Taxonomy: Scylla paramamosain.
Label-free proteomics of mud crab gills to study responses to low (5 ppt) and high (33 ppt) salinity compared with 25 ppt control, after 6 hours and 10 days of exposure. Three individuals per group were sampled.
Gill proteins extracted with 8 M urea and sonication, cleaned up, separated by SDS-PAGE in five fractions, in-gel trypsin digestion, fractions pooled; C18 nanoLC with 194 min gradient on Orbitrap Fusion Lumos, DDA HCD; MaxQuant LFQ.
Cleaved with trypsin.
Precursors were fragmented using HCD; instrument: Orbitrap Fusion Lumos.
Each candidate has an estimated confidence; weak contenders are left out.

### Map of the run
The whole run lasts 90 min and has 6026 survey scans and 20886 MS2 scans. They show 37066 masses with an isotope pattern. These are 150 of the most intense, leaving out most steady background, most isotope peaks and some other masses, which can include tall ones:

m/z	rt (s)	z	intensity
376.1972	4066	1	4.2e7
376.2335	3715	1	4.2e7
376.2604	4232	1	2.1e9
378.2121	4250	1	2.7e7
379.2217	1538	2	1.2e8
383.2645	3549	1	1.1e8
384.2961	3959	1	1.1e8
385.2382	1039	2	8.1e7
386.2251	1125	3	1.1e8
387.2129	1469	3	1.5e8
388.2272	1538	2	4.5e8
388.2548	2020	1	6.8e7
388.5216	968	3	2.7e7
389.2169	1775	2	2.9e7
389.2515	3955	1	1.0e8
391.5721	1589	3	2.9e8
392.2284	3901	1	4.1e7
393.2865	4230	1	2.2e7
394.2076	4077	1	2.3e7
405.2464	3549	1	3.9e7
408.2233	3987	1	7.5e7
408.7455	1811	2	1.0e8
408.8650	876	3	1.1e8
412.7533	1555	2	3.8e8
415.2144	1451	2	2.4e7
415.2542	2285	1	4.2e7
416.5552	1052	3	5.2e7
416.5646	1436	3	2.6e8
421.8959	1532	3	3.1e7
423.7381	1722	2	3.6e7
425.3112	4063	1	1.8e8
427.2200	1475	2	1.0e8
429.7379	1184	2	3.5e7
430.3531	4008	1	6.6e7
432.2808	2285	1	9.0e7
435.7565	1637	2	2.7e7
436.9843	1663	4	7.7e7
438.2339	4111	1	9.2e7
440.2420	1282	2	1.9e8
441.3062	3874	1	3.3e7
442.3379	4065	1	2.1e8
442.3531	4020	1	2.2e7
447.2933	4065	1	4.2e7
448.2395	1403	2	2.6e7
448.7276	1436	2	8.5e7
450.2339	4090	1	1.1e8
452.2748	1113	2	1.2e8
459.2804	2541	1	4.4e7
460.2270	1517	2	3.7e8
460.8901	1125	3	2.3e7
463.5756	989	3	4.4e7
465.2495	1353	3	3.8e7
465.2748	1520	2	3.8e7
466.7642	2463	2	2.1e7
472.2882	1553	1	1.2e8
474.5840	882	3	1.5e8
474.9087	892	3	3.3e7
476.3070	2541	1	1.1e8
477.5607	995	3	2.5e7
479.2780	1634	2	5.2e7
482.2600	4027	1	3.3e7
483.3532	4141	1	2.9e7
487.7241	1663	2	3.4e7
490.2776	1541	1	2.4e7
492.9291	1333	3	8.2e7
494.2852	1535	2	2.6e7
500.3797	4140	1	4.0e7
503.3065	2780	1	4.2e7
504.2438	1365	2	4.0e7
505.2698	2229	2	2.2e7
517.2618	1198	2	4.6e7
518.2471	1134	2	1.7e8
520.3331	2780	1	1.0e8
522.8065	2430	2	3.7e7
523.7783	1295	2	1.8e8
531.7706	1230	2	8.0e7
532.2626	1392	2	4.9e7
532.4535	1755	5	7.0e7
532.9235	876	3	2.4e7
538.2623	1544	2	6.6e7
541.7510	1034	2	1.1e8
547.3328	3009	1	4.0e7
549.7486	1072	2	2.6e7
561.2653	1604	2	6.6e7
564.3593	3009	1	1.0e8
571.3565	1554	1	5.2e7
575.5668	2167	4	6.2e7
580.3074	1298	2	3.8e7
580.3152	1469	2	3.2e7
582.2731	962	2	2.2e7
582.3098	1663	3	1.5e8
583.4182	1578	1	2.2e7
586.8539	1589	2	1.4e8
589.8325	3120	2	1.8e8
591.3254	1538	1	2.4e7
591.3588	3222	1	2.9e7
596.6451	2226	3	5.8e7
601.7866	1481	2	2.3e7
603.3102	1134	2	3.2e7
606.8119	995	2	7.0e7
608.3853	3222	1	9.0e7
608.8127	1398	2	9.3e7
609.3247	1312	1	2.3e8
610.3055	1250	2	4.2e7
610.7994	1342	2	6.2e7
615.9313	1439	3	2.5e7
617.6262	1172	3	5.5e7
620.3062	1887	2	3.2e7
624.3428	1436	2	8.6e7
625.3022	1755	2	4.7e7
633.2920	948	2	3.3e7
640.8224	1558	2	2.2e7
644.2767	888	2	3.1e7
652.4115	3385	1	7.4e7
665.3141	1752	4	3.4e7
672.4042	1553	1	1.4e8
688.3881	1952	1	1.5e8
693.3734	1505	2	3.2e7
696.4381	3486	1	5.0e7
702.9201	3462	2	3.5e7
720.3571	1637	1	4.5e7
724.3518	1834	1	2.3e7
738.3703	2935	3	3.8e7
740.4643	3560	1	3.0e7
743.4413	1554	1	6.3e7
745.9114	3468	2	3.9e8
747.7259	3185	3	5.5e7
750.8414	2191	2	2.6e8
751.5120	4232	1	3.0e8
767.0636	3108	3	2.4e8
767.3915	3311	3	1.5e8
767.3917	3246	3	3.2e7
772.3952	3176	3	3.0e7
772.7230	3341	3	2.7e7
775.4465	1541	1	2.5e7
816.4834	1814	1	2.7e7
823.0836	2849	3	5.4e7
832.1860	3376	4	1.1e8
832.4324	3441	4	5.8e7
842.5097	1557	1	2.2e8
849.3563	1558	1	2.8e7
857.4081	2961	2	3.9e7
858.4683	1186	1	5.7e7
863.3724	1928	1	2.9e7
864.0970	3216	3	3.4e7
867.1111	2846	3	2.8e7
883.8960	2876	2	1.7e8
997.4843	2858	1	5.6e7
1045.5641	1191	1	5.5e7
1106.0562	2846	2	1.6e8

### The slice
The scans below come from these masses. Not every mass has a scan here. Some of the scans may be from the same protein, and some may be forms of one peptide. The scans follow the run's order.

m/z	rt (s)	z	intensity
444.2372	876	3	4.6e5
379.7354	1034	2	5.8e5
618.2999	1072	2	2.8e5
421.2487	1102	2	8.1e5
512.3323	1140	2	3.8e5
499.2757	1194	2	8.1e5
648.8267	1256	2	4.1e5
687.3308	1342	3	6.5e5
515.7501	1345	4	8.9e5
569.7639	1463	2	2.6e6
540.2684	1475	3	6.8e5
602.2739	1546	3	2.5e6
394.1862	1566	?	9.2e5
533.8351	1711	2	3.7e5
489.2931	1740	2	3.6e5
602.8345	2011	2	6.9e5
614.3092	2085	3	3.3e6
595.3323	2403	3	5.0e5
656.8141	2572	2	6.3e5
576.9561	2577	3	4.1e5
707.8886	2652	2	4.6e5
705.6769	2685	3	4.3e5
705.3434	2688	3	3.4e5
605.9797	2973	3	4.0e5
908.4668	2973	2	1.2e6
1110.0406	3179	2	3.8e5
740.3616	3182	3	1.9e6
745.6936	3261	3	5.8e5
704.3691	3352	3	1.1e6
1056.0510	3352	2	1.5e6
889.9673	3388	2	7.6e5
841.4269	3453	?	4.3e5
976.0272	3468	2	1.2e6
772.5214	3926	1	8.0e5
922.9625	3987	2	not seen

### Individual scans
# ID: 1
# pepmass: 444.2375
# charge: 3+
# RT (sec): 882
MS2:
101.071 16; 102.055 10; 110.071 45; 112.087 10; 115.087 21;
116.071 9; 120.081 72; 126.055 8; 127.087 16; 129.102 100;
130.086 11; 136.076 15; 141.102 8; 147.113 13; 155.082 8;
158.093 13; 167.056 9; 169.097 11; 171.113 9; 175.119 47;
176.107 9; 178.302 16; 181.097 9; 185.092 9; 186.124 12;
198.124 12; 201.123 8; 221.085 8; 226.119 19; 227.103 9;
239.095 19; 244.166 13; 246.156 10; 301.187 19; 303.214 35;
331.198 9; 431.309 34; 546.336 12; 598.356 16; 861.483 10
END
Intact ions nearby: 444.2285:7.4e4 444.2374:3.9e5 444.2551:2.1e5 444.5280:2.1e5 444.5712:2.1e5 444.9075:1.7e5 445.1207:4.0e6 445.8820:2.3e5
Interpreted peaks: 147.113 is y1, 303.214 is y2, 431.309 is y3, 546.336 is y4, 861.483 is y7, 129.102 is y1-18, 130.086 is y1-17, 227.103 is b2-18, 116.071 is a1, 101.071 is Imm-Q, 112.087 is Imm-R-17
Suggested sequence: (ac)-TTPQSDLDKRK
ID confidence: 99%

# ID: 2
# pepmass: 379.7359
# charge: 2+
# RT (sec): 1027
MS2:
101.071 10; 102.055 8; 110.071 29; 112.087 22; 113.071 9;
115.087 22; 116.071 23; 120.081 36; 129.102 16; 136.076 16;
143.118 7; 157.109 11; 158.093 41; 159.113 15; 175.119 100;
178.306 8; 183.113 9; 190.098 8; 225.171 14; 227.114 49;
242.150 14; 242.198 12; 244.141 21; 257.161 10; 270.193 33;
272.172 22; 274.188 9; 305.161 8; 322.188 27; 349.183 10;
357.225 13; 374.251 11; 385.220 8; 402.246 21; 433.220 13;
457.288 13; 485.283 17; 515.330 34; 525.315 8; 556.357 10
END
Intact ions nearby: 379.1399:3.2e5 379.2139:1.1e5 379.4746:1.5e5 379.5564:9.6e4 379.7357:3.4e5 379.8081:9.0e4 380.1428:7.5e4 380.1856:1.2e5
Interpreted peaks: 175.119 is y1, 402.246 is y4, 515.330 is y5, 244.141 is b2, 357.225 is b3, 157.109 is y1-18, 158.093 is y1-17, 385.220 is y4-17, 227.114 is b2-17, 112.087 is Imm-R-17
Suggested sequence: RSLLGGR
ID confidence: 75%

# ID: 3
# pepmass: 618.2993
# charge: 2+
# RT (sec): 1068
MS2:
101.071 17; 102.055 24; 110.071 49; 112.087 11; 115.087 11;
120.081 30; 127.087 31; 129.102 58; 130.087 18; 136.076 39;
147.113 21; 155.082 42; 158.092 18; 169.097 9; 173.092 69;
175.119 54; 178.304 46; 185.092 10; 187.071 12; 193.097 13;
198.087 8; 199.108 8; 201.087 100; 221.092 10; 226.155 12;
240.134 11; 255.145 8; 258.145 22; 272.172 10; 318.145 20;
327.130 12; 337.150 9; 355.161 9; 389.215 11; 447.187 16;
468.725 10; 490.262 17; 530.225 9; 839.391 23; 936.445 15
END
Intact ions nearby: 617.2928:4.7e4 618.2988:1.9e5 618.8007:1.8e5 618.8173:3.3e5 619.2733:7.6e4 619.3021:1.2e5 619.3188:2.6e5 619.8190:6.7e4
Interpreted peaks: 147.113 is y1, 389.215 is y3, 490.262 is y4, 839.391 is y7, 936.445 is y8, 468.725 is y8(2+), 201.087 is b2, 129.102 is y1-18, 130.087 is y1-17, 258.145 is y2-17, 173.092 is a2, 318.145 is internal PGY, 447.187 is internal PGYE, 101.071 is Imm-Q, 102.055 is Imm-E, 136.076 is Imm-Y
Suggested sequence: AEVPGYETNQK
ID confidence: 99%

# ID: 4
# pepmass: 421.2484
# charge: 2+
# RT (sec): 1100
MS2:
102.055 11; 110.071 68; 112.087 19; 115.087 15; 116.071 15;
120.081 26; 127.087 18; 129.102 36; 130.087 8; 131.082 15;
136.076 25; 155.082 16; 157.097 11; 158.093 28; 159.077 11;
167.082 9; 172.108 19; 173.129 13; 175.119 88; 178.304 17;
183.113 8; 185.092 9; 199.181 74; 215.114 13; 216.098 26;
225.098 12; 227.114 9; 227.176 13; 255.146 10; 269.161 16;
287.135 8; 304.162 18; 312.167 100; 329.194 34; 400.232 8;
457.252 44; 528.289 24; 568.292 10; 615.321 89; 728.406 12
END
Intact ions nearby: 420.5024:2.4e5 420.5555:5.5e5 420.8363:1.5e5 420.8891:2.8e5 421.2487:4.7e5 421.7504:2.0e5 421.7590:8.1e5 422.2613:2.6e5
Interpreted peaks: 175.119 is y1, 329.194 is y3, 400.232 is y4, 457.252 is y5, 528.289 is y6, 615.321 is y7, 728.406 is y8, 227.176 is b2, 158.093 is y1-17, 215.114 is y2-17, 312.167 is y3-17, 199.181 is a2, 127.087 is internal PG-28, 131.082 is internal SA-28, 155.082 is internal PG, 159.077 is internal SA, 216.098 is internal SAG, 287.135 is internal SAGA, 112.087 is Imm-R-17
Suggested sequence: LLSAGAPGR
ID confidence: 99%

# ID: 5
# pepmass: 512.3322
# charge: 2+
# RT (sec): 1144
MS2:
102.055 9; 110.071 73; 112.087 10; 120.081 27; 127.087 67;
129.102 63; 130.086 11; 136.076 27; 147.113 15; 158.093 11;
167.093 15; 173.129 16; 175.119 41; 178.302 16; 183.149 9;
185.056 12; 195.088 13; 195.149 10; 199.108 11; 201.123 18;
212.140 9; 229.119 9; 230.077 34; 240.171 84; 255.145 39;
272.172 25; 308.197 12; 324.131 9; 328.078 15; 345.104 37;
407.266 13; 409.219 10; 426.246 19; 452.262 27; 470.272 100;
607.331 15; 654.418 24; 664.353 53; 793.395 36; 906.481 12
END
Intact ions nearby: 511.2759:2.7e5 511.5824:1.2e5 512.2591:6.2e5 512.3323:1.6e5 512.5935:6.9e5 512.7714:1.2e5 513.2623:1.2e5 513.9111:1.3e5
Interpreted peaks: 147.113 is y1, 654.418 is y6, 129.102 is y1-18, 130.086 is y1-17
Suggested sequence: KVAAPPLVTK
ID confidence: 50%

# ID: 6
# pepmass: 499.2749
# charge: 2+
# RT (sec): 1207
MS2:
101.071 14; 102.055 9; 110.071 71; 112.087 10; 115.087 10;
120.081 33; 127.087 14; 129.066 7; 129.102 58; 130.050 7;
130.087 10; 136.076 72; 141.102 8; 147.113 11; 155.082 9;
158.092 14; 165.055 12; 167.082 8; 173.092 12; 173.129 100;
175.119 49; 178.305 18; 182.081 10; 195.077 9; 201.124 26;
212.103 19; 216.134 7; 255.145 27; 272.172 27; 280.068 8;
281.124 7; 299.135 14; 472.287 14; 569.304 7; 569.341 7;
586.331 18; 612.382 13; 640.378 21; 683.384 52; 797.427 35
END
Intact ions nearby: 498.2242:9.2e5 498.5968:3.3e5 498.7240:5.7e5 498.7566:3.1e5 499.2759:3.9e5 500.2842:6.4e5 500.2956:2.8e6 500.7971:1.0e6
Interpreted peaks: 175.119 is y1, 272.172 is y2, 472.287 is y4, 586.331 is y5, 683.384 is y6, 797.427 is y7, 201.124 is b2, 158.092 is y1-17, 255.145 is y2-17, 569.304 is y5-17, 173.129 is a2, 212.103 is internal NP, 281.124 is internal PNS-18, 299.135 is internal PNS, 112.087 is Imm-R-17
Suggested sequence: TVNPNSLPR
ID confidence: 99%

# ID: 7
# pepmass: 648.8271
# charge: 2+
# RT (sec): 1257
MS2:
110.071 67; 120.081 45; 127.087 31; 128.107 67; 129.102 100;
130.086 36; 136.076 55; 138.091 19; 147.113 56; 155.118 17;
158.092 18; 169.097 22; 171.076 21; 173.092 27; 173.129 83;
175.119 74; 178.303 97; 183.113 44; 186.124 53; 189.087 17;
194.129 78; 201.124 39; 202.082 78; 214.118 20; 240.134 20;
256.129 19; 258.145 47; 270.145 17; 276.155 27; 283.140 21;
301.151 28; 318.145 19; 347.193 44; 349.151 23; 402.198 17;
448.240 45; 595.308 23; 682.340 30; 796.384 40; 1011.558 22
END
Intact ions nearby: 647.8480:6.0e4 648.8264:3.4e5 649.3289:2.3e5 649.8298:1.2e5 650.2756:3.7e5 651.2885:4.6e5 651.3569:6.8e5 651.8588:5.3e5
Interpreted peaks: 147.113 is y1, 276.155 is y2, 347.193 is y3, 448.240 is y4, 595.308 is y5, 682.340 is y6, 796.384 is y7, 201.124 is b2, 402.198 is b4, 129.102 is y1-18, 130.086 is y1-17, 258.145 is y2-18, 183.113 is b2-18, 270.145 is b3-18, 173.129 is a2, 283.140 is internal SNV-18, 301.151 is internal SNV, 349.151 is internal NSF, 120.081 is Imm-F
Suggested sequence: VTSNVNSFTAEK
ID confidence: 99%

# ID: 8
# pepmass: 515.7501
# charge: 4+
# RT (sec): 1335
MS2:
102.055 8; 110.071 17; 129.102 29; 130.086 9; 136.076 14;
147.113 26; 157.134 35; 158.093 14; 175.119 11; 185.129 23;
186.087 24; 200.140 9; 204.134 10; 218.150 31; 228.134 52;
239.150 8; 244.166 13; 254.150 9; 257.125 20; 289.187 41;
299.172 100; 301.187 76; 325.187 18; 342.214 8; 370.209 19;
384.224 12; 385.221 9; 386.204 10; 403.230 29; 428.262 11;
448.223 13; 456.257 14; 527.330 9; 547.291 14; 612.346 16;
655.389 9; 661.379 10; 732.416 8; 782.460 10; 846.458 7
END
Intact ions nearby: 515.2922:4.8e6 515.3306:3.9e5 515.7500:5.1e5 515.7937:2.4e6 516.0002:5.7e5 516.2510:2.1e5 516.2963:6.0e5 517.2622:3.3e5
Interpreted peaks: 147.113 is y1, 244.166 is y2, 385.221 is b3, 456.257 is b4, 612.346 is b6, 129.102 is y1-18, 130.086 is y1-17, 239.150 is b2-17, 428.262 is a4, 102.055 is Imm-E, 110.071 is Imm-H, 136.076 is Imm-Y
Suggested sequence: VREAVGAEM(ox)YDELHEAPK
ID confidence: 90%
Likely co-fragmented peptide: IANAIVM(ox)PGK (2+, m/z 515.29): 185.129 is b2, 204.134 is y2, 299.172 is b3, 301.187 is y3, 370.209 is b4, 448.223 is y4, 547.291 is y5

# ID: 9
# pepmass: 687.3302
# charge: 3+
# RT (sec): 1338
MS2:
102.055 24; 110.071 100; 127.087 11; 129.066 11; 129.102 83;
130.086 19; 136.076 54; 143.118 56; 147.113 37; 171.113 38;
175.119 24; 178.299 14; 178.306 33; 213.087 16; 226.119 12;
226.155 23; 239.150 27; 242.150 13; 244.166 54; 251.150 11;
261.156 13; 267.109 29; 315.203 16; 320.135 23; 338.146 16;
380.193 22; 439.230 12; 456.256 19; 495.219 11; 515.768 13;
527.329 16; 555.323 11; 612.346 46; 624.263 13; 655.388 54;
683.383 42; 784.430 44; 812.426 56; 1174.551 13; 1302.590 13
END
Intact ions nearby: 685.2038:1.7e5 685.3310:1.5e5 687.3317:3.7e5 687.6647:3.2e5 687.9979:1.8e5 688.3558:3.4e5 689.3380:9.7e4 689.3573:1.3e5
Same neutral mass as scan 8, in a different charge state and at about the same time. Recurring here: that scan's b4, b6, y1 and y2.
Interpreted peaks: 147.113 is y1, 244.166 is y2, 315.203 is y3, 456.256 is b4, 555.323 is b5, 612.346 is b6, 683.383 is b7, 812.426 is b8, 129.102 is y1-18, 130.086 is y1-17, 226.155 is y2-18, 239.150 is b2-17, 439.230 is b4-17, 1302.590 is b12-64, 527.329 is a5, 655.388 is a7, 784.430 is a8, 129.066 is internal GA, 143.118 is internal AV-28, 171.113 is internal AV, 251.150 is internal LH, 267.109 is internal HE, 320.135 is internal HEA-18, 338.146 is internal HEA, 380.193 is internal ELH, 495.219 is internal DELH, 102.055 is Imm-E, 110.071 is Imm-H, 136.076 is Imm-Y
Suggested sequence: VREAVGAEM(ox)YDELHEAPK
ID confidence: 90%

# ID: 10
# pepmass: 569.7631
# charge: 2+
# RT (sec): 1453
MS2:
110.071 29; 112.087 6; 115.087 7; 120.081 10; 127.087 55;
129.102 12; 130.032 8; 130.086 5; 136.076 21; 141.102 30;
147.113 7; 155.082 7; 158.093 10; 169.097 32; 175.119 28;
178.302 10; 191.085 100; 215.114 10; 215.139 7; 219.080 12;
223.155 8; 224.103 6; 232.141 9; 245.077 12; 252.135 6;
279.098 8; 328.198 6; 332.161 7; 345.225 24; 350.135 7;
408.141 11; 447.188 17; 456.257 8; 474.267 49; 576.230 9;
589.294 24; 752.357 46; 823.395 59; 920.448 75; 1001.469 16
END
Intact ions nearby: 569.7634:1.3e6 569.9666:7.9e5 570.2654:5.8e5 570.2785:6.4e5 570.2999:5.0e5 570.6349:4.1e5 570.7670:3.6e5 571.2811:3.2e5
Interpreted peaks: 175.119 is y1, 232.141 is y2, 345.225 is y3, 474.267 is y4, 589.294 is y5, 752.357 is y6, 823.395 is y7, 920.448 is y8, 219.080 is b2, 158.093 is y1-17, 215.114 is y2-17, 328.198 is y3-17, 456.257 is y4-18, 155.082 is b2-64, 252.135 is b3-64, 191.085 is a2, 141.102 is internal AP-28, 169.097 is internal AP, 245.077 is internal DE, 279.098 is internal YD, 332.161 is internal PAY, 350.135 is internal AYD, 408.141 is internal YDE, 447.188 is internal PAYD, 576.230 is internal PAYDE, 112.087 is Imm-R-17, 136.076 is Imm-Y
Suggested sequence: M(ox)APAYDELGR
ID confidence: 99%

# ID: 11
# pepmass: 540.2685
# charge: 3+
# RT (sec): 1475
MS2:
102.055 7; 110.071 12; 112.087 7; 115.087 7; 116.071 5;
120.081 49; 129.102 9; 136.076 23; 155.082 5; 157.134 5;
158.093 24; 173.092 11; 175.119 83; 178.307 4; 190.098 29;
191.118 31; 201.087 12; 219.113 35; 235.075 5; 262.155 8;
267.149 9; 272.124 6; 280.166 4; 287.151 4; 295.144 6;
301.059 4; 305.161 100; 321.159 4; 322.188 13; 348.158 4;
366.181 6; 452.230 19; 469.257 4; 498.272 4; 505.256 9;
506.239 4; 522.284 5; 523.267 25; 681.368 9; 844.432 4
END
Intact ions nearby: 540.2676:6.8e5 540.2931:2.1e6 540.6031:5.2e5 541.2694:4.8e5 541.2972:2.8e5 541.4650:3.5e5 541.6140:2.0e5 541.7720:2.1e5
Interpreted peaks: no assignments
Suggested sequence: no reliable match

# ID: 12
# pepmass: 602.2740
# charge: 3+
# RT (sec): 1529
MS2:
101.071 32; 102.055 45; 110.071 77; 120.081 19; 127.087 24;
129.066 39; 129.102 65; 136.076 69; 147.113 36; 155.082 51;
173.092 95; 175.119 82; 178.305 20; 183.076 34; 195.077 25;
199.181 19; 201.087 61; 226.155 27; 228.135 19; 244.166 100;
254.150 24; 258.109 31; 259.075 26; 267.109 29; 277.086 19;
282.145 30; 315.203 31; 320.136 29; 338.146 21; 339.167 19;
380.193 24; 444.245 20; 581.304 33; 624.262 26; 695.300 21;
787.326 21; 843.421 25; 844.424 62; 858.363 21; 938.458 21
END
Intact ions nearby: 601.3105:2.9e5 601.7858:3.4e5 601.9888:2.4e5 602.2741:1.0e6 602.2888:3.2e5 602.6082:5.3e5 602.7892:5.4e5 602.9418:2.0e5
Compared with scan 9, this peptide measures about 255.17 Da lighter. Recurring here: scan 9's y1, y2 and y3. Moved by the same mass: scan 9's b4 to 201.087 (b2 here).
Interpreted peaks: 147.113 is y1, 244.166 is y2, 315.203 is y3, 444.245 is y4, 581.304 is y5, 938.458 is y8, 201.087 is b2, 129.102 is y1-18, 226.155 is y2-18, 183.076 is b2-18, 282.145 is b3-18, 339.167 is b4-18, 102.055 is a1, 173.092 is a2, 101.071 is internal GA-28, 129.066 is internal GA, 228.135 is internal AVG, 258.109 is internal GAE, 259.075 is internal EM(ox)-18, 267.109 is internal HE, 277.086 is internal EM(ox), 320.136 is internal HEA-18, 338.146 is internal HEA, 380.193 is internal ELH, 110.071 is Imm-H, 136.076 is Imm-Y
Suggested sequence: EAVGAEM(ox)YDELHEAPK
ID confidence: 90%

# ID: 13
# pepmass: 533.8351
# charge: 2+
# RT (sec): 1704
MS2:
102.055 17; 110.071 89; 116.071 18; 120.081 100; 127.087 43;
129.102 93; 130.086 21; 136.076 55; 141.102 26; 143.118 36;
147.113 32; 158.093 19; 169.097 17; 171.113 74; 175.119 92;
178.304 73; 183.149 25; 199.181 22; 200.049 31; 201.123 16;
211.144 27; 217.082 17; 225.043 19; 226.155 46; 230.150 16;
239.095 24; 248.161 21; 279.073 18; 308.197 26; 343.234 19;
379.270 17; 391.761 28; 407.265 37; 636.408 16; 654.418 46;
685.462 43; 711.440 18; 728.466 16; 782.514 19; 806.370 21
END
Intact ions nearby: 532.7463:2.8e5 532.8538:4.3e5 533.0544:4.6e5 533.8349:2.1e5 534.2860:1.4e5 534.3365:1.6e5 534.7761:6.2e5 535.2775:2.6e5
Interpreted peaks: no assignments
Suggested sequence: unknown

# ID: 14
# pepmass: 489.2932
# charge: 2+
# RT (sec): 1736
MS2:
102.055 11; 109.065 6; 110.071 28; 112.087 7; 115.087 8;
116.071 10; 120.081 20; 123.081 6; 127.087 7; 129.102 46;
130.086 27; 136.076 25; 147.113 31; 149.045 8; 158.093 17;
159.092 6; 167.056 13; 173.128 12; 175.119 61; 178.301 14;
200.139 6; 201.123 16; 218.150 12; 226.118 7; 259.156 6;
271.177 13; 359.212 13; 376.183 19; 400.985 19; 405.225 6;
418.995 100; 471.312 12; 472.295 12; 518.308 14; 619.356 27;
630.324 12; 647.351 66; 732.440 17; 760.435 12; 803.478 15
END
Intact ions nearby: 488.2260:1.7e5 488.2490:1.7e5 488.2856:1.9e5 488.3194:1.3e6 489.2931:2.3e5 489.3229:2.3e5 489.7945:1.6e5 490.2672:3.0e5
Interpreted peaks: 147.113 is y1, 218.150 is y2, 405.225 is b3, 518.308 is b4, 647.351 is b5, 760.435 is b6, 129.102 is y1-18, 130.086 is y1-17, 200.139 is y2-18, 201.123 is y2-17, 630.324 is b5-17, 619.356 is a5, 732.440 is a6, 102.055 is Imm-E, 112.087 is Imm-R-17, 120.081 is Imm-F
Suggested sequence: RFTLELAK
ID confidence: 99%

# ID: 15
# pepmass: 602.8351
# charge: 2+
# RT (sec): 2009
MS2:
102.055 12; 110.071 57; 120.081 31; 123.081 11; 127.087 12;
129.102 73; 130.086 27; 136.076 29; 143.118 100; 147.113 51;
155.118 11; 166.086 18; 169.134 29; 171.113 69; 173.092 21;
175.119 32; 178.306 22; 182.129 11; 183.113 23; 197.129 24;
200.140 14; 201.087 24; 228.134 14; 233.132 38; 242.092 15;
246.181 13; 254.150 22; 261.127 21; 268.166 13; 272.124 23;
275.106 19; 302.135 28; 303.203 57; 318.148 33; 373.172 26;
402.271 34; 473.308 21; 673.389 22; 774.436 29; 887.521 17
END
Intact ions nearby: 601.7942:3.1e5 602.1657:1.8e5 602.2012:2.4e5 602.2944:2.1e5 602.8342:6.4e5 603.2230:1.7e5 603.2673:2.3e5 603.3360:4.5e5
Interpreted peaks: 147.113 is y1, 246.181 is y2, 303.203 is y3, 402.271 is y4, 473.308 is y5, 673.389 is y7, 774.436 is y8, 887.521 is y9, 171.113 is b2, 318.148 is b3, 129.102 is y1-18, 130.086 is y1-17, 254.150 is b3-64, 143.118 is a2, 173.092 is internal TA, 201.087 is internal AE, 228.134 is internal AVG, 233.132 is internal M(ox)L-28, 261.127 is internal M(ox)L, 272.124 is internal AEA, 302.135 is internal TAE, 373.172 is internal TAEA, 102.055 is Imm-E
Suggested sequence: AVM(ox)LTAEAVGVK
ID confidence: 99%

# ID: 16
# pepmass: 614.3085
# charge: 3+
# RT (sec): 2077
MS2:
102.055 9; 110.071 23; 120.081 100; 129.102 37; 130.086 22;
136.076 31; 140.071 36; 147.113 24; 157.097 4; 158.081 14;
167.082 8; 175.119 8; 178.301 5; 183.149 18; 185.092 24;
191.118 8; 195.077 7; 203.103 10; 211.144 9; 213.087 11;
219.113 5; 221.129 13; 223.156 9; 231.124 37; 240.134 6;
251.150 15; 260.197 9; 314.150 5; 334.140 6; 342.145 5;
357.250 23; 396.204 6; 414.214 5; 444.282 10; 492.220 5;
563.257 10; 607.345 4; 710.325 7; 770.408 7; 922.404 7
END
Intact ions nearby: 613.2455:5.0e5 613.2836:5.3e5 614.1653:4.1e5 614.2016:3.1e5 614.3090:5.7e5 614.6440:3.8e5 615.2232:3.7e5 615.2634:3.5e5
Interpreted peaks: 147.113 is y1, 260.197 is y2, 357.250 is y3, 444.282 is y4, 607.345 is y5, 770.408 is y6, 129.102 is y1-18, 130.086 is y1-17, 213.087 is b2-18, 102.055 is a1, 203.103 is a2, 157.097 is internal SP-28, 167.082 is internal SP-18, 183.149 is internal PL-28, 185.092 is internal SP, 191.118 is internal FA-28, 211.144 is internal PL, 219.113 is internal FA, 223.156 is internal HL-28, 251.150 is internal HL, 334.140 is internal FAD, 414.214 is internal HLY, 110.071 is Imm-H, 120.081 is Imm-F, 136.076 is Imm-Y
Suggested sequence: ETFADEKHLYYSPLK
ID confidence: 90%

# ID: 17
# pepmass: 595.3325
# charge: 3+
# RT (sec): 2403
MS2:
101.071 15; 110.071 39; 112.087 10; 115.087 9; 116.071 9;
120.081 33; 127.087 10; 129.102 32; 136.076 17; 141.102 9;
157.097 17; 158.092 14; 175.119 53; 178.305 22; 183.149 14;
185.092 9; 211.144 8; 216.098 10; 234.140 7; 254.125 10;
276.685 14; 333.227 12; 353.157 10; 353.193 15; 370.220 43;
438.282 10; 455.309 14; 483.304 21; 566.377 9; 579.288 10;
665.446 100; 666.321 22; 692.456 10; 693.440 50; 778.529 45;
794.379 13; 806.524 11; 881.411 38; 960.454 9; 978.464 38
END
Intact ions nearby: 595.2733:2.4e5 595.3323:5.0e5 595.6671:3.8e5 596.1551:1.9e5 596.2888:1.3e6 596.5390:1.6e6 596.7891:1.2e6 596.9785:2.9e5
Interpreted peaks: 175.119 is y1, 579.288 is y4, 666.321 is y5, 794.379 is y6, 881.411 is y7, 978.464 is y8, 157.097 is b2, 370.220 is b4, 483.304 is b5, 693.440 is b7, 806.524 is b8, 158.092 is y1-17, 960.454 is y8-18, 353.193 is b4-17, 129.102 is a2, 455.309 is a5, 665.446 is a7, 778.529 is a8, 183.149 is internal IP-28, 185.092 is internal PS, 211.144 is internal IP, 216.098 is internal SQ, 101.071 is Imm-Q, 112.087 is Imm-R-17, 120.081 is Imm-F
Suggested sequence: VGGRIPIIPSQSFQER
ID confidence: 99%

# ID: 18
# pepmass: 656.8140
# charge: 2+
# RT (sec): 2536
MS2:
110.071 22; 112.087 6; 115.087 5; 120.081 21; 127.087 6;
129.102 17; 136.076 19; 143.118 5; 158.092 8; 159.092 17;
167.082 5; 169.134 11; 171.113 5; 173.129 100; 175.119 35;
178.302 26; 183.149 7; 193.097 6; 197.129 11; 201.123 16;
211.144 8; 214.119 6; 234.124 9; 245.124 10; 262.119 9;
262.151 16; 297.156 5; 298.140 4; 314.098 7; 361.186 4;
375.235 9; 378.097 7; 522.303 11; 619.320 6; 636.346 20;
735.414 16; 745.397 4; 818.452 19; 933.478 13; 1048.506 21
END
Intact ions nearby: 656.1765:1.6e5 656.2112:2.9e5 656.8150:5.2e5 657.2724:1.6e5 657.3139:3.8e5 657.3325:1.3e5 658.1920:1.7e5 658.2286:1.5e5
Interpreted peaks: 175.119 is y1, 262.151 is y2, 375.235 is y3, 522.303 is y4, 636.346 is y5, 735.414 is y6, 201.123 is b2, 158.092 is y1-17, 245.124 is y2-17, 619.320 is y5-17, 818.452 is y7-64, 933.478 is y8-64, 1048.506 is y9-64, 298.140 is b3-18, 173.129 is a2, 214.119 is internal VN, 234.124 is internal NF-28, 262.119 is internal NF, 361.186 is internal VNF, 378.097 is internal DDM(ox), 112.087 is Imm-R-17, 120.081 is Imm-F
Suggested sequence: SLDDM(ox)VNFISR
ID confidence: 99%

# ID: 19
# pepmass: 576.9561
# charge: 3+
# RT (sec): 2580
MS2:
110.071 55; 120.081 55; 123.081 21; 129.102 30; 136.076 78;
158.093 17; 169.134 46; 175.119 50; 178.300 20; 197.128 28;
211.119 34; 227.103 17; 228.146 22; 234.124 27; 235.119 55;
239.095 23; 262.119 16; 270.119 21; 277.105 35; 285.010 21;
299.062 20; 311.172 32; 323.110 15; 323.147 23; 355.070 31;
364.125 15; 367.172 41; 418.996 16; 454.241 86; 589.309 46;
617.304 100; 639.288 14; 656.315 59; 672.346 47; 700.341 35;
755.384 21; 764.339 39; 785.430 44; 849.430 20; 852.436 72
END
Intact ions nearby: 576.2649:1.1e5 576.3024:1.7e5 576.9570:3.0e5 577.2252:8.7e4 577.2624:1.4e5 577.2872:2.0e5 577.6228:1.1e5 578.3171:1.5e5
Interpreted peaks: 175.119 is y1, 656.315 is y5, 755.384 is y6, 852.436 is y7, 228.146 is b2, 454.241 is b4, 617.304 is b5, 764.339 is b6, 158.093 is y1-17, 639.288 is y5-17, 211.119 is b2-17, 700.341 is b6-64, 589.309 is a5, 169.134 is internal PV-28, 197.128 is internal PV, 227.103 is internal PE, 234.124 is internal NF-28, 262.119 is internal NF, 311.172 is internal PVN, 120.081 is Imm-F, 136.076 is Imm-Y
Suggested sequence: ARPEYM(ox)IPVNFYGR
ID confidence: 99%

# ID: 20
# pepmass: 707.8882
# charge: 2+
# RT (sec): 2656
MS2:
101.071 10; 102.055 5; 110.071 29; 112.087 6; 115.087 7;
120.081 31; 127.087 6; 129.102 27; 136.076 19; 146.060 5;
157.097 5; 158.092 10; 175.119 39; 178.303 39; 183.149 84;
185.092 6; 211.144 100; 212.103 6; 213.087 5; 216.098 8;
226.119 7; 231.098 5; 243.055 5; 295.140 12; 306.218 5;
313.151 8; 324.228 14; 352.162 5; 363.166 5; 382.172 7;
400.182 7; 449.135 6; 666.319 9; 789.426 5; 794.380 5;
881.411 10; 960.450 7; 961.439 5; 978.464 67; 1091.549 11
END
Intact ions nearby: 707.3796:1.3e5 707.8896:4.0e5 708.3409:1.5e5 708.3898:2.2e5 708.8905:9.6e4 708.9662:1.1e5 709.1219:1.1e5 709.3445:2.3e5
Against scan 17, this peptide measures about 369.21 Da lighter. The peaks in common include that scan's y1, y5, y6, y7 and y8. Moved by the same mass: that scan's b7 to 324.228 (b3 here).
Interpreted peaks: 175.119 is y1, 666.319 is y5, 794.380 is y6, 881.411 is y7, 978.464 is y8, 1091.549 is y9, 211.144 is b2, 324.228 is b3, 158.092 is y1-17, 960.450 is y8-18, 961.439 is y8-17, 306.218 is b3-18, 183.149 is a2, 157.097 is internal PS-28, 185.092 is internal PS, 216.098 is internal SQ, 295.140 is internal PSQ-18, 313.151 is internal PSQ, 363.166 is internal QSF, 400.182 is internal PSQS, 101.071 is Imm-Q, 102.055 is Imm-E, 112.087 is Imm-R-17, 120.081 is Imm-F
Suggested sequence: IPIIPSQSFQER
ID confidence: 99%

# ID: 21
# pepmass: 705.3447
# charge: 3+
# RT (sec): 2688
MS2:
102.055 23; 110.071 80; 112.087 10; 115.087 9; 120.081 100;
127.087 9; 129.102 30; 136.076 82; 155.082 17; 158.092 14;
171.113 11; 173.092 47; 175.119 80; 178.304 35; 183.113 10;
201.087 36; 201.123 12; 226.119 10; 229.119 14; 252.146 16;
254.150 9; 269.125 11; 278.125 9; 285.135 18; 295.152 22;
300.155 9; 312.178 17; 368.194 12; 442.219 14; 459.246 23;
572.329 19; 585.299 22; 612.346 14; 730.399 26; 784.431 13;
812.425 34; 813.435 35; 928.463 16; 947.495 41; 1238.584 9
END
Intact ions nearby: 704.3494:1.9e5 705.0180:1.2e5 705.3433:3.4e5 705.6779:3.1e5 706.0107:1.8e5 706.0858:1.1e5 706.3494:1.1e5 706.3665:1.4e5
Interpreted peaks: 175.119 is y1, 312.178 is y2, 459.246 is y3, 572.329 is y4, 730.399 is y6, 201.087 is b2, 300.155 is b3, 585.299 is b5, 812.425 is b7, 158.092 is y1-17, 295.152 is y2-17, 442.219 is y3-17, 813.435 is y7-64, 928.463 is y8-64, 173.092 is a2, 784.431 is a7, 201.123 is internal EV-28, 229.119 is internal EV, 285.135 is internal FH, 102.055 is Imm-E, 110.071 is Imm-H, 112.087 is Imm-R-17, 120.081 is Imm-F, 136.076 is Imm-Y
Suggested sequence: AEVERLNYFDM(ox)GTLFHR
ID confidence: 99%

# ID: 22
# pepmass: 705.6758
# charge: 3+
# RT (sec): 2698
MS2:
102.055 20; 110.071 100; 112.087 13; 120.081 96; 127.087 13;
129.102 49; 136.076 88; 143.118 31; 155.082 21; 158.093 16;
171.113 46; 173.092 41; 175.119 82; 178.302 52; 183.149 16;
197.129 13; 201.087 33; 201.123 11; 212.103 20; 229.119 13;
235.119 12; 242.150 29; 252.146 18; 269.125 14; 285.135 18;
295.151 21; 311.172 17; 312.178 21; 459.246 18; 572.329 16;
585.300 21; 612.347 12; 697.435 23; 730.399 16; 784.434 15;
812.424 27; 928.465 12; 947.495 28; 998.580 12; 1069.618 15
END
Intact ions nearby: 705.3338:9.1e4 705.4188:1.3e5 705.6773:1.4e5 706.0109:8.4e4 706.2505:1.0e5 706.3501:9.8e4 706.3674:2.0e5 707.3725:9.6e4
Interpreted peaks: 175.119 is y1, 312.178 is y2, 459.246 is y3, 572.329 is y4, 730.399 is y6, 201.087 is b2, 585.300 is b5, 812.424 is b7, 158.093 is y1-17, 295.151 is y2-17, 928.465 is y8-64, 173.092 is a2, 784.434 is a7, 201.123 is internal EV-28, 229.119 is internal EV, 285.135 is internal FH, 102.055 is Imm-E, 110.071 is Imm-H, 112.087 is Imm-R-17, 120.081 is Imm-F, 136.076 is Imm-Y
Suggested sequence: AEVERLNYFDM(ox)GTLFHR with an M+1 precursor
ID confidence: 99%

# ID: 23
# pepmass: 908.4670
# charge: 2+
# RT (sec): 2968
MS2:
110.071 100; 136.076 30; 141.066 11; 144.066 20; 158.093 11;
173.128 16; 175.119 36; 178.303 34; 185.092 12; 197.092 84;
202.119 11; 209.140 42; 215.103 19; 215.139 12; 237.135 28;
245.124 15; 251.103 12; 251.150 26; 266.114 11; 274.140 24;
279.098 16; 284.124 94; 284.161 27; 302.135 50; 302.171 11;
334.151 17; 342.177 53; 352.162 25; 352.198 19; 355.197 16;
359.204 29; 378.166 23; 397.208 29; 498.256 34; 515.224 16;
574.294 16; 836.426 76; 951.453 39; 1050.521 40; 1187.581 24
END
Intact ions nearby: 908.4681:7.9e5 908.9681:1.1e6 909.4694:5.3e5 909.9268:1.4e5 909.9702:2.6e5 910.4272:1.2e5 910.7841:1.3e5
Interpreted peaks: 175.119 is y1, 359.204 is y3, 574.294 is y5, 836.426 is y7, 951.453 is y8, 1050.521 is y9, 1187.581 is y10, 144.066 is b1, 215.103 is b2, 302.135 is b3, 158.093 is y1-17, 245.124 is y2-17, 342.177 is y3-17, 197.092 is b2-18, 284.124 is b3-18, 397.208 is b4-18, 498.256 is b5-18, 274.140 is a3, 185.092 is internal PS, 209.140 is internal HV-28, 215.139 is internal LT, 237.135 is internal HV, 251.103 is internal DY-28, 251.150 is internal LH, 279.098 is internal DY, 284.161 is internal SLT-18, 302.171 is internal SLT, 352.162 is internal HVD, 352.198 is internal TLH, 378.166 is internal VDY, 515.224 is internal HVDY, 110.071 is Imm-H, 136.076 is Imm-Y
Suggested sequence: (ac)-TASLTLHVDYVSQPSR
ID confidence: 99%

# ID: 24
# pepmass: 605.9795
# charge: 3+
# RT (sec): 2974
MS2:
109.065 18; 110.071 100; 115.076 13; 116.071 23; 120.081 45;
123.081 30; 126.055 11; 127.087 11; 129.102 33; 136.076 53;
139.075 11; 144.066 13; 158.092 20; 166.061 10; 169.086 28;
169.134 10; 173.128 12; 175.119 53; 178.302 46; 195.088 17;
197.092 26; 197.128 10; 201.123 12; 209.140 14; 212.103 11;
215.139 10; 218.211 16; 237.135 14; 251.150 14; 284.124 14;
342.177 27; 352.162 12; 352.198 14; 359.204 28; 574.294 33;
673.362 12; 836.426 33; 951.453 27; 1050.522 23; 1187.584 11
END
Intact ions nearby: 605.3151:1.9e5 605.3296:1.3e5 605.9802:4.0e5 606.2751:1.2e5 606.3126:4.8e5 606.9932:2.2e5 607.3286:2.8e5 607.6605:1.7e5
The same neutral mass as scan 23, in a different charge state and at about the same time. Shared peaks include scan 23's b1, y1, y3, y5, y7, y8, y9 and y10.
Interpreted peaks: 175.119 is y1, 359.204 is y3, 574.294 is y5, 673.362 is y6, 836.426 is y7, 951.453 is y8, 1050.522 is y9, 1187.584 is y10, 144.066 is b1, 158.092 is y1-17, 342.177 is y3-17, 197.092 is b2-18, 284.124 is b3-18, 116.071 is a1, 173.128 is internal SL-28, 197.128 is internal LT-18, 201.123 is internal SL, 209.140 is internal HV-28, 215.139 is internal LT, 237.135 is internal HV, 251.150 is internal LH, 352.162 is internal HVD, 352.198 is internal TLH, 110.071 is Imm-H, 136.076 is Imm-Y
Suggested sequence: (ac)-TASLTLHVDYVSQPSR
ID confidence: 99%

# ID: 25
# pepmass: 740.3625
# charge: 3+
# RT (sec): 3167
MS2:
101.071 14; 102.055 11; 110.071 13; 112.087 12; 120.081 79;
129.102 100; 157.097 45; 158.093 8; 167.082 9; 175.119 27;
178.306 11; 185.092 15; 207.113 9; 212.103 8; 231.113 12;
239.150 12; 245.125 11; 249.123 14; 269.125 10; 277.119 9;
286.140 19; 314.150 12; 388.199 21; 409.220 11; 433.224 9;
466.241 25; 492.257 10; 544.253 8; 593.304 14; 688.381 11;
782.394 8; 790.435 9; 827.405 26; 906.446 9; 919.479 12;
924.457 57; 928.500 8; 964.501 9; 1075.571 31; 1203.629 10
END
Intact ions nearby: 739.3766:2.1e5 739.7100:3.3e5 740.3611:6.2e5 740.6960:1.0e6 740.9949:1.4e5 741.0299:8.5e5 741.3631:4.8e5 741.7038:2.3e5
Interpreted peaks: 175.119 is y1, 409.220 is y3, 157.097 is b2, 286.140 is b3, 688.381 is b6, 158.093 is y1-17, 245.125 is y2-17, 492.257 is y4-64, 593.304 is y5-64, 827.405 is y7-64, 924.457 is y8-64, 129.102 is a2, 167.082 is internal PS-18, 185.092 is internal PS, 212.103 is internal PGG, 231.113 is internal FT-18, 249.123 is internal FT, 269.125 is internal PGGG, 277.119 is internal EF, 544.253 is internal PGGGFQ, 101.071 is Imm-Q, 102.055 is Imm-E, 112.087 is Imm-R-17, 120.081 is Imm-F
Suggested sequence: GVEFVRPGGGFQPSFTM(ox)FSR
ID confidence: 90%

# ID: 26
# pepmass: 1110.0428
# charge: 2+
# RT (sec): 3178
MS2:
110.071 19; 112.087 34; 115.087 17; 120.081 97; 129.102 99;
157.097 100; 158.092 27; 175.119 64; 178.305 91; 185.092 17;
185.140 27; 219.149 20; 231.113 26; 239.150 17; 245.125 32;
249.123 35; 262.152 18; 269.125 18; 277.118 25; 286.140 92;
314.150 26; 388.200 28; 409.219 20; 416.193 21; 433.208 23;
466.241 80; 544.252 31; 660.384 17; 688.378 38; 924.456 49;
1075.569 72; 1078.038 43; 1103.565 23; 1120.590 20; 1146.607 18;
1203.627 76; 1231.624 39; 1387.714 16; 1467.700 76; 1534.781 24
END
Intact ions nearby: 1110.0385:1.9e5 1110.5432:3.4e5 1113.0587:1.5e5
The same neutral mass as scan 25, in a different charge state and at about the same time. Recurring here: that scan's b2, b3, b6, y1 and y3.
Interpreted peaks: 175.119 is y1, 262.152 is y2, 409.219 is y3, 157.097 is b2, 286.140 is b3, 433.208 is b4, 688.378 is b6, 1103.565 is b11, 1231.624 is b12, 158.092 is y1-17, 245.125 is y2-17, 924.456 is y8-64, 1467.700 is y14-64, 129.102 is a2, 660.384 is a6, 1075.569 is a11, 1203.627 is a12, 1078.038 is parent-64(2+), 185.092 is internal PS, 231.113 is internal FT-18, 249.123 is internal FT, 269.125 is internal PGGG, 277.118 is internal EF, 416.193 is internal PGGGF, 544.252 is internal PGGGFQ, 112.087 is Imm-R-17, 120.081 is Imm-F
Suggested sequence: GVEFVRPGGGFQPSFTM(ox)FSR
ID confidence: 90%

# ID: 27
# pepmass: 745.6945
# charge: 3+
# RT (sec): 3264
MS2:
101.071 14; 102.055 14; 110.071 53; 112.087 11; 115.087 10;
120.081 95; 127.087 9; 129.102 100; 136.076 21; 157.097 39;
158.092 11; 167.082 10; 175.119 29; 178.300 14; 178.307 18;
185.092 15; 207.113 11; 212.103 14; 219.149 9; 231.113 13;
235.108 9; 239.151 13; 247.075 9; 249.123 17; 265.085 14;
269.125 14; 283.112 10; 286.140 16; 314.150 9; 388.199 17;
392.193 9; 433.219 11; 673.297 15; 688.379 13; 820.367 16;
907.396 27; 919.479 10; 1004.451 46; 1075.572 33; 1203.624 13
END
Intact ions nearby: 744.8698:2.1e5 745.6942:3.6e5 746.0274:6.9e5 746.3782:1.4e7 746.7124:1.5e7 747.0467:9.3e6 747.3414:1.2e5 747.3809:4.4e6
Interpreted peaks: 175.119 is y1, 673.297 is y5, 820.367 is y6, 907.396 is y7, 1004.451 is y8, 157.097 is b2, 286.140 is b3, 688.379 is b6, 158.092 is y1-17, 392.193 is y3-17, 129.102 is a2, 167.082 is internal PS-18, 185.092 is internal PS, 207.113 is internal SF-28, 212.103 is internal PGG, 231.113 is internal FT-18, 235.108 is internal SF, 247.075 is internal TM(diox)-18, 249.123 is internal FT, 265.085 is internal TM(diox), 269.125 is internal PGGG, 101.071 is Imm-Q, 102.055 is Imm-E, 112.087 is Imm-R-17, 120.081 is Imm-F
Suggested sequence: GVEFVRPGGGFQPSFTM(diox)FSR
ID confidence: 40%

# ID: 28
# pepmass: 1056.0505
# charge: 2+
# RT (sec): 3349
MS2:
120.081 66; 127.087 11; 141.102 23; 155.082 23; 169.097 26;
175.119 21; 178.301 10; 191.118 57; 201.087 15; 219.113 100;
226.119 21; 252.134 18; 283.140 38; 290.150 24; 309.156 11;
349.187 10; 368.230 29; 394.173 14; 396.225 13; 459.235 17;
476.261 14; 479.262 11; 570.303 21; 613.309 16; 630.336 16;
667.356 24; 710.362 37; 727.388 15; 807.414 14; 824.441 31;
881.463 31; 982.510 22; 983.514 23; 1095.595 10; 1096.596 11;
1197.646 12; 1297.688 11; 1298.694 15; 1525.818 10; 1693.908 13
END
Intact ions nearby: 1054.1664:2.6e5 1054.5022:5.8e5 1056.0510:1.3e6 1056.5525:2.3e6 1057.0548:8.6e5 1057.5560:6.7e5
Interpreted peaks: 175.119 is y1, 476.261 is y4, 630.336 is y6, 727.388 is y7, 824.441 is y8, 881.463 is y9, 982.510 is y10, 1095.595 is y11, 1297.688 is y13, 219.113 is b2, 290.150 is b3, 459.235 is y4-17, 613.309 is y6-17, 710.362 is y7-17, 807.414 is y8-17, 191.118 is a2, 127.087 is internal GP-28, 141.102 is internal PA-28, 155.082 is internal GP, 169.097 is internal PA, 201.087 is internal AE, 226.119 is internal PAG, 252.134 is internal GPP, 283.140 is internal PAGG, 309.156 is internal PGPG, 349.187 is internal GPPP, 396.225 is internal PAGGL, 120.081 is Imm-F, 983.514 is y10 M+1, 1096.596 is y11 M+1, 1298.694 is y13 M+1
Suggested sequence: FAAEPAGGLTTLTGPPPGPGFR
ID confidence: 99%

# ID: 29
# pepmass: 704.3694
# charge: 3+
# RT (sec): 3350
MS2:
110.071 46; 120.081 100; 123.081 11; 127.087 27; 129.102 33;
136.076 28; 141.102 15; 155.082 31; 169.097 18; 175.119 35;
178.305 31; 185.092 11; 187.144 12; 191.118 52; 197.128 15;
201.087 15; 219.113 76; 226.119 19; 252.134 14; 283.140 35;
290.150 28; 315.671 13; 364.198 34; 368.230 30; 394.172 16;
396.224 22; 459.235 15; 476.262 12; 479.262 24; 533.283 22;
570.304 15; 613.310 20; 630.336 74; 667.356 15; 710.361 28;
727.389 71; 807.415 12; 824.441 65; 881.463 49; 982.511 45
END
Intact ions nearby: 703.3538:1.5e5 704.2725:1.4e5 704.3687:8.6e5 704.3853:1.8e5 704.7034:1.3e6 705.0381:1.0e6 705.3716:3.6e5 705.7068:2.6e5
Same neutral mass as scan 28, in a different charge state and at about the same time. Shared peaks include scan 28's b3, y1, y4, y6, y7, y8, y9 and y10.
Interpreted peaks: 175.119 is y1, 476.262 is y4, 533.283 is y5, 630.336 is y6, 315.671 is y6(2+), 727.389 is y7, 364.198 is y7(2+), 824.441 is y8, 881.463 is y9, 982.511 is y10, 219.113 is b2, 290.150 is b3, 459.235 is y4-17, 613.310 is y6-17, 710.361 is y7-17, 807.415 is y8-17, 191.118 is a2, 127.087 is internal GP-28, 141.102 is internal PA-28, 155.082 is internal GP, 169.097 is internal PA, 201.087 is internal AE, 226.119 is internal PAG, 252.134 is internal GPP, 283.140 is internal PAGG, 396.224 is internal PAGGL, 120.081 is Imm-F
Suggested sequence: FAAEPAGGLTTLTGPPPGPGFR
ID confidence: 90%

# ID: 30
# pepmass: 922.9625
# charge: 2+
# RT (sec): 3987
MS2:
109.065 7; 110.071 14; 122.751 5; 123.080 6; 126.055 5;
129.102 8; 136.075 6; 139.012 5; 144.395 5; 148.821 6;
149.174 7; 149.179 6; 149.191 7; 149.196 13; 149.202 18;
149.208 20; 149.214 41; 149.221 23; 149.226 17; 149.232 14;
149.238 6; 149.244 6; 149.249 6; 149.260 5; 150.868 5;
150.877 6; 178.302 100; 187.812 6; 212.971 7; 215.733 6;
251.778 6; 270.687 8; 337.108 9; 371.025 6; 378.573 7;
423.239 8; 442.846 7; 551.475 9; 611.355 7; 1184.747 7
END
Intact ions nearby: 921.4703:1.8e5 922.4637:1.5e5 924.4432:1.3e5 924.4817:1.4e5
Interpreted peaks: no assignments
Suggested sequence: no confident match

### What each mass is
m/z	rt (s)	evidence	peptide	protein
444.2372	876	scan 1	(ac)-TTPQSDLDKRK	Alpha-1,4 glucan phosphorylase (A0AAW0SUC6)
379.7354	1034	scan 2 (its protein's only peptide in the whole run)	RSLLGGR (uncertain)	Mutator-like transposase domain-containing protein (A0AAW0SJ95), if the peptide is right (rests on one peptide)
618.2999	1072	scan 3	AEVPGYETNQK	Uncharacterized protein (A0AAW0T4L7)
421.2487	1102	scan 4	LLSAGAPGR	Condensation domain-containing protein (A0AAW0V1J0)
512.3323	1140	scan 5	KVAAPPLVTK (uncertain)	60S ribosomal protein L7a (A0AAW0U953), if the peptide is right
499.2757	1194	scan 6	TVNPNSLPR	Peptidase C1A papain C-terminal domain-containing protein (A0AAW0SYC0)
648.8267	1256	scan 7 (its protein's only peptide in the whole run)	VTSNVNSFTAEK	CAP-Gly domain-containing protein (A0AAW0SWA1) (rests on one peptide)
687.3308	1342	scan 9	VREAVGAEM(ox)YDELHEAPK	Uncharacterized protein (A0AAW0U6N3)
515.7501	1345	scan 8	VREAVGAEM(ox)YDELHEAPK	Uncharacterized protein (A0AAW0U6N3)
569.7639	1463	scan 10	M(ox)APAYDELGR	Thioredoxin domain-containing protein (A0AAW0UC33)
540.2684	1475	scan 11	no label	-
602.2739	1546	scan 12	EAVGAEM(ox)YDELHEAPK	Uncharacterized protein (A0AAW0U6N3)
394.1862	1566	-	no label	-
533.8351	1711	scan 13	no label	-
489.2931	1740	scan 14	RFTLELAK	GDH
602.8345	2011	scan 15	AVM(ox)LTAEAVGVK	Uncharacterized protein (A0AAW0T4L7)
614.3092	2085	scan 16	ETFADEKHLYYSPLK	Glutathione peroxidase (A0AAW0TE57)
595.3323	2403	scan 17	VGGRIPIIPSQSFQER	GDH
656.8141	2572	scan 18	SLDDM(ox)VNFISR	Thioredoxin domain-containing protein (A0AAW0UC33)
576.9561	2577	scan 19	ARPEYM(ox)IPVNFYGR	Alpha-1,4 glucan phosphorylase (A0AAW0SUC6)
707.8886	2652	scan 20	IPIIPSQSFQER	GDH
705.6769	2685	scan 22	AEVERLNYFDM(ox)GTLFHR with an M+1 precursor	Uncharacterized protein (A0AAW0T4L7)
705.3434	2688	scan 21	AEVERLNYFDM(ox)GTLFHR	Uncharacterized protein (A0AAW0T4L7)
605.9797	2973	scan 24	(ac)-TASLTLHVDYVSQPSR	Uncharacterized protein (A0AAW0U6N3)
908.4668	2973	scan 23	(ac)-TASLTLHVDYVSQPSR	Uncharacterized protein (A0AAW0U6N3)
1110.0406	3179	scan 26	GVEFVRPGGGFQPSFTM(ox)FSR	Glutathione peroxidase (A0AAW0TE57)
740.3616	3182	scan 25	GVEFVRPGGGFQPSFTM(ox)FSR	Glutathione peroxidase (A0AAW0TE57)
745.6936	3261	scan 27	GVEFVRPGGGFQPSFTM(diox)FSR (only a guess)	Glutathione peroxidase (A0AAW0TE57), if the peptide is right
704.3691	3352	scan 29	FAAEPAGGLTTLTGPPPGPGFR	Uncharacterized protein (A0AAW0SVY5)
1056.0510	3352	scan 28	FAAEPAGGLTTLTGPPPGPGFR	Uncharacterized protein (A0AAW0SVY5)
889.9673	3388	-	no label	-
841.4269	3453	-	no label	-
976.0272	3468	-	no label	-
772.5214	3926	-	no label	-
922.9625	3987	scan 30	no label	-

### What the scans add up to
- Scans 1 and 19: 2 peptides of Alpha-1,4 glucan phosphorylase (O3P69_009645, A0AAW0SUC6). These scans cover residues 2-12 and 193-206 of its 849 residues.
- Scans 3, 15, 21 and 22: 3 peptides of Uncharacterized protein (O3P69_015246, A0AAW0T4L7). These scans cover residues 53-64, 130-146 and 228-238 of its 253 residues.
- Scans 8, 9, 12, 23 and 24: 3 peptides of Uncharacterized protein (O3P69_005677, A0AAW0U6N3). These scans cover residues 2-17 and 197-214 of its 222 residues.
- Scans 10 and 18: 2 peptides of Thioredoxin domain-containing protein (O3P69_004457, A0AAW0UC33). These scans cover residues 304-313 and 365-375 of its 382 residues.
- Scans 14, 17 and 20: 3 peptides of glutamate dehydrogenase [NAD(P)(+)] (GDH, A0A0B5CZE6). These scans cover residues 198-205 and 476-491 of its 553 residues.
- Scans 16, 25 and 26: 2 peptides of Glutathione peroxidase (O3P69_016323, A0AAW0TE57). These scans cover residues 36-55 and 79-93 of its 137 residues. Scan 27 may belong here too.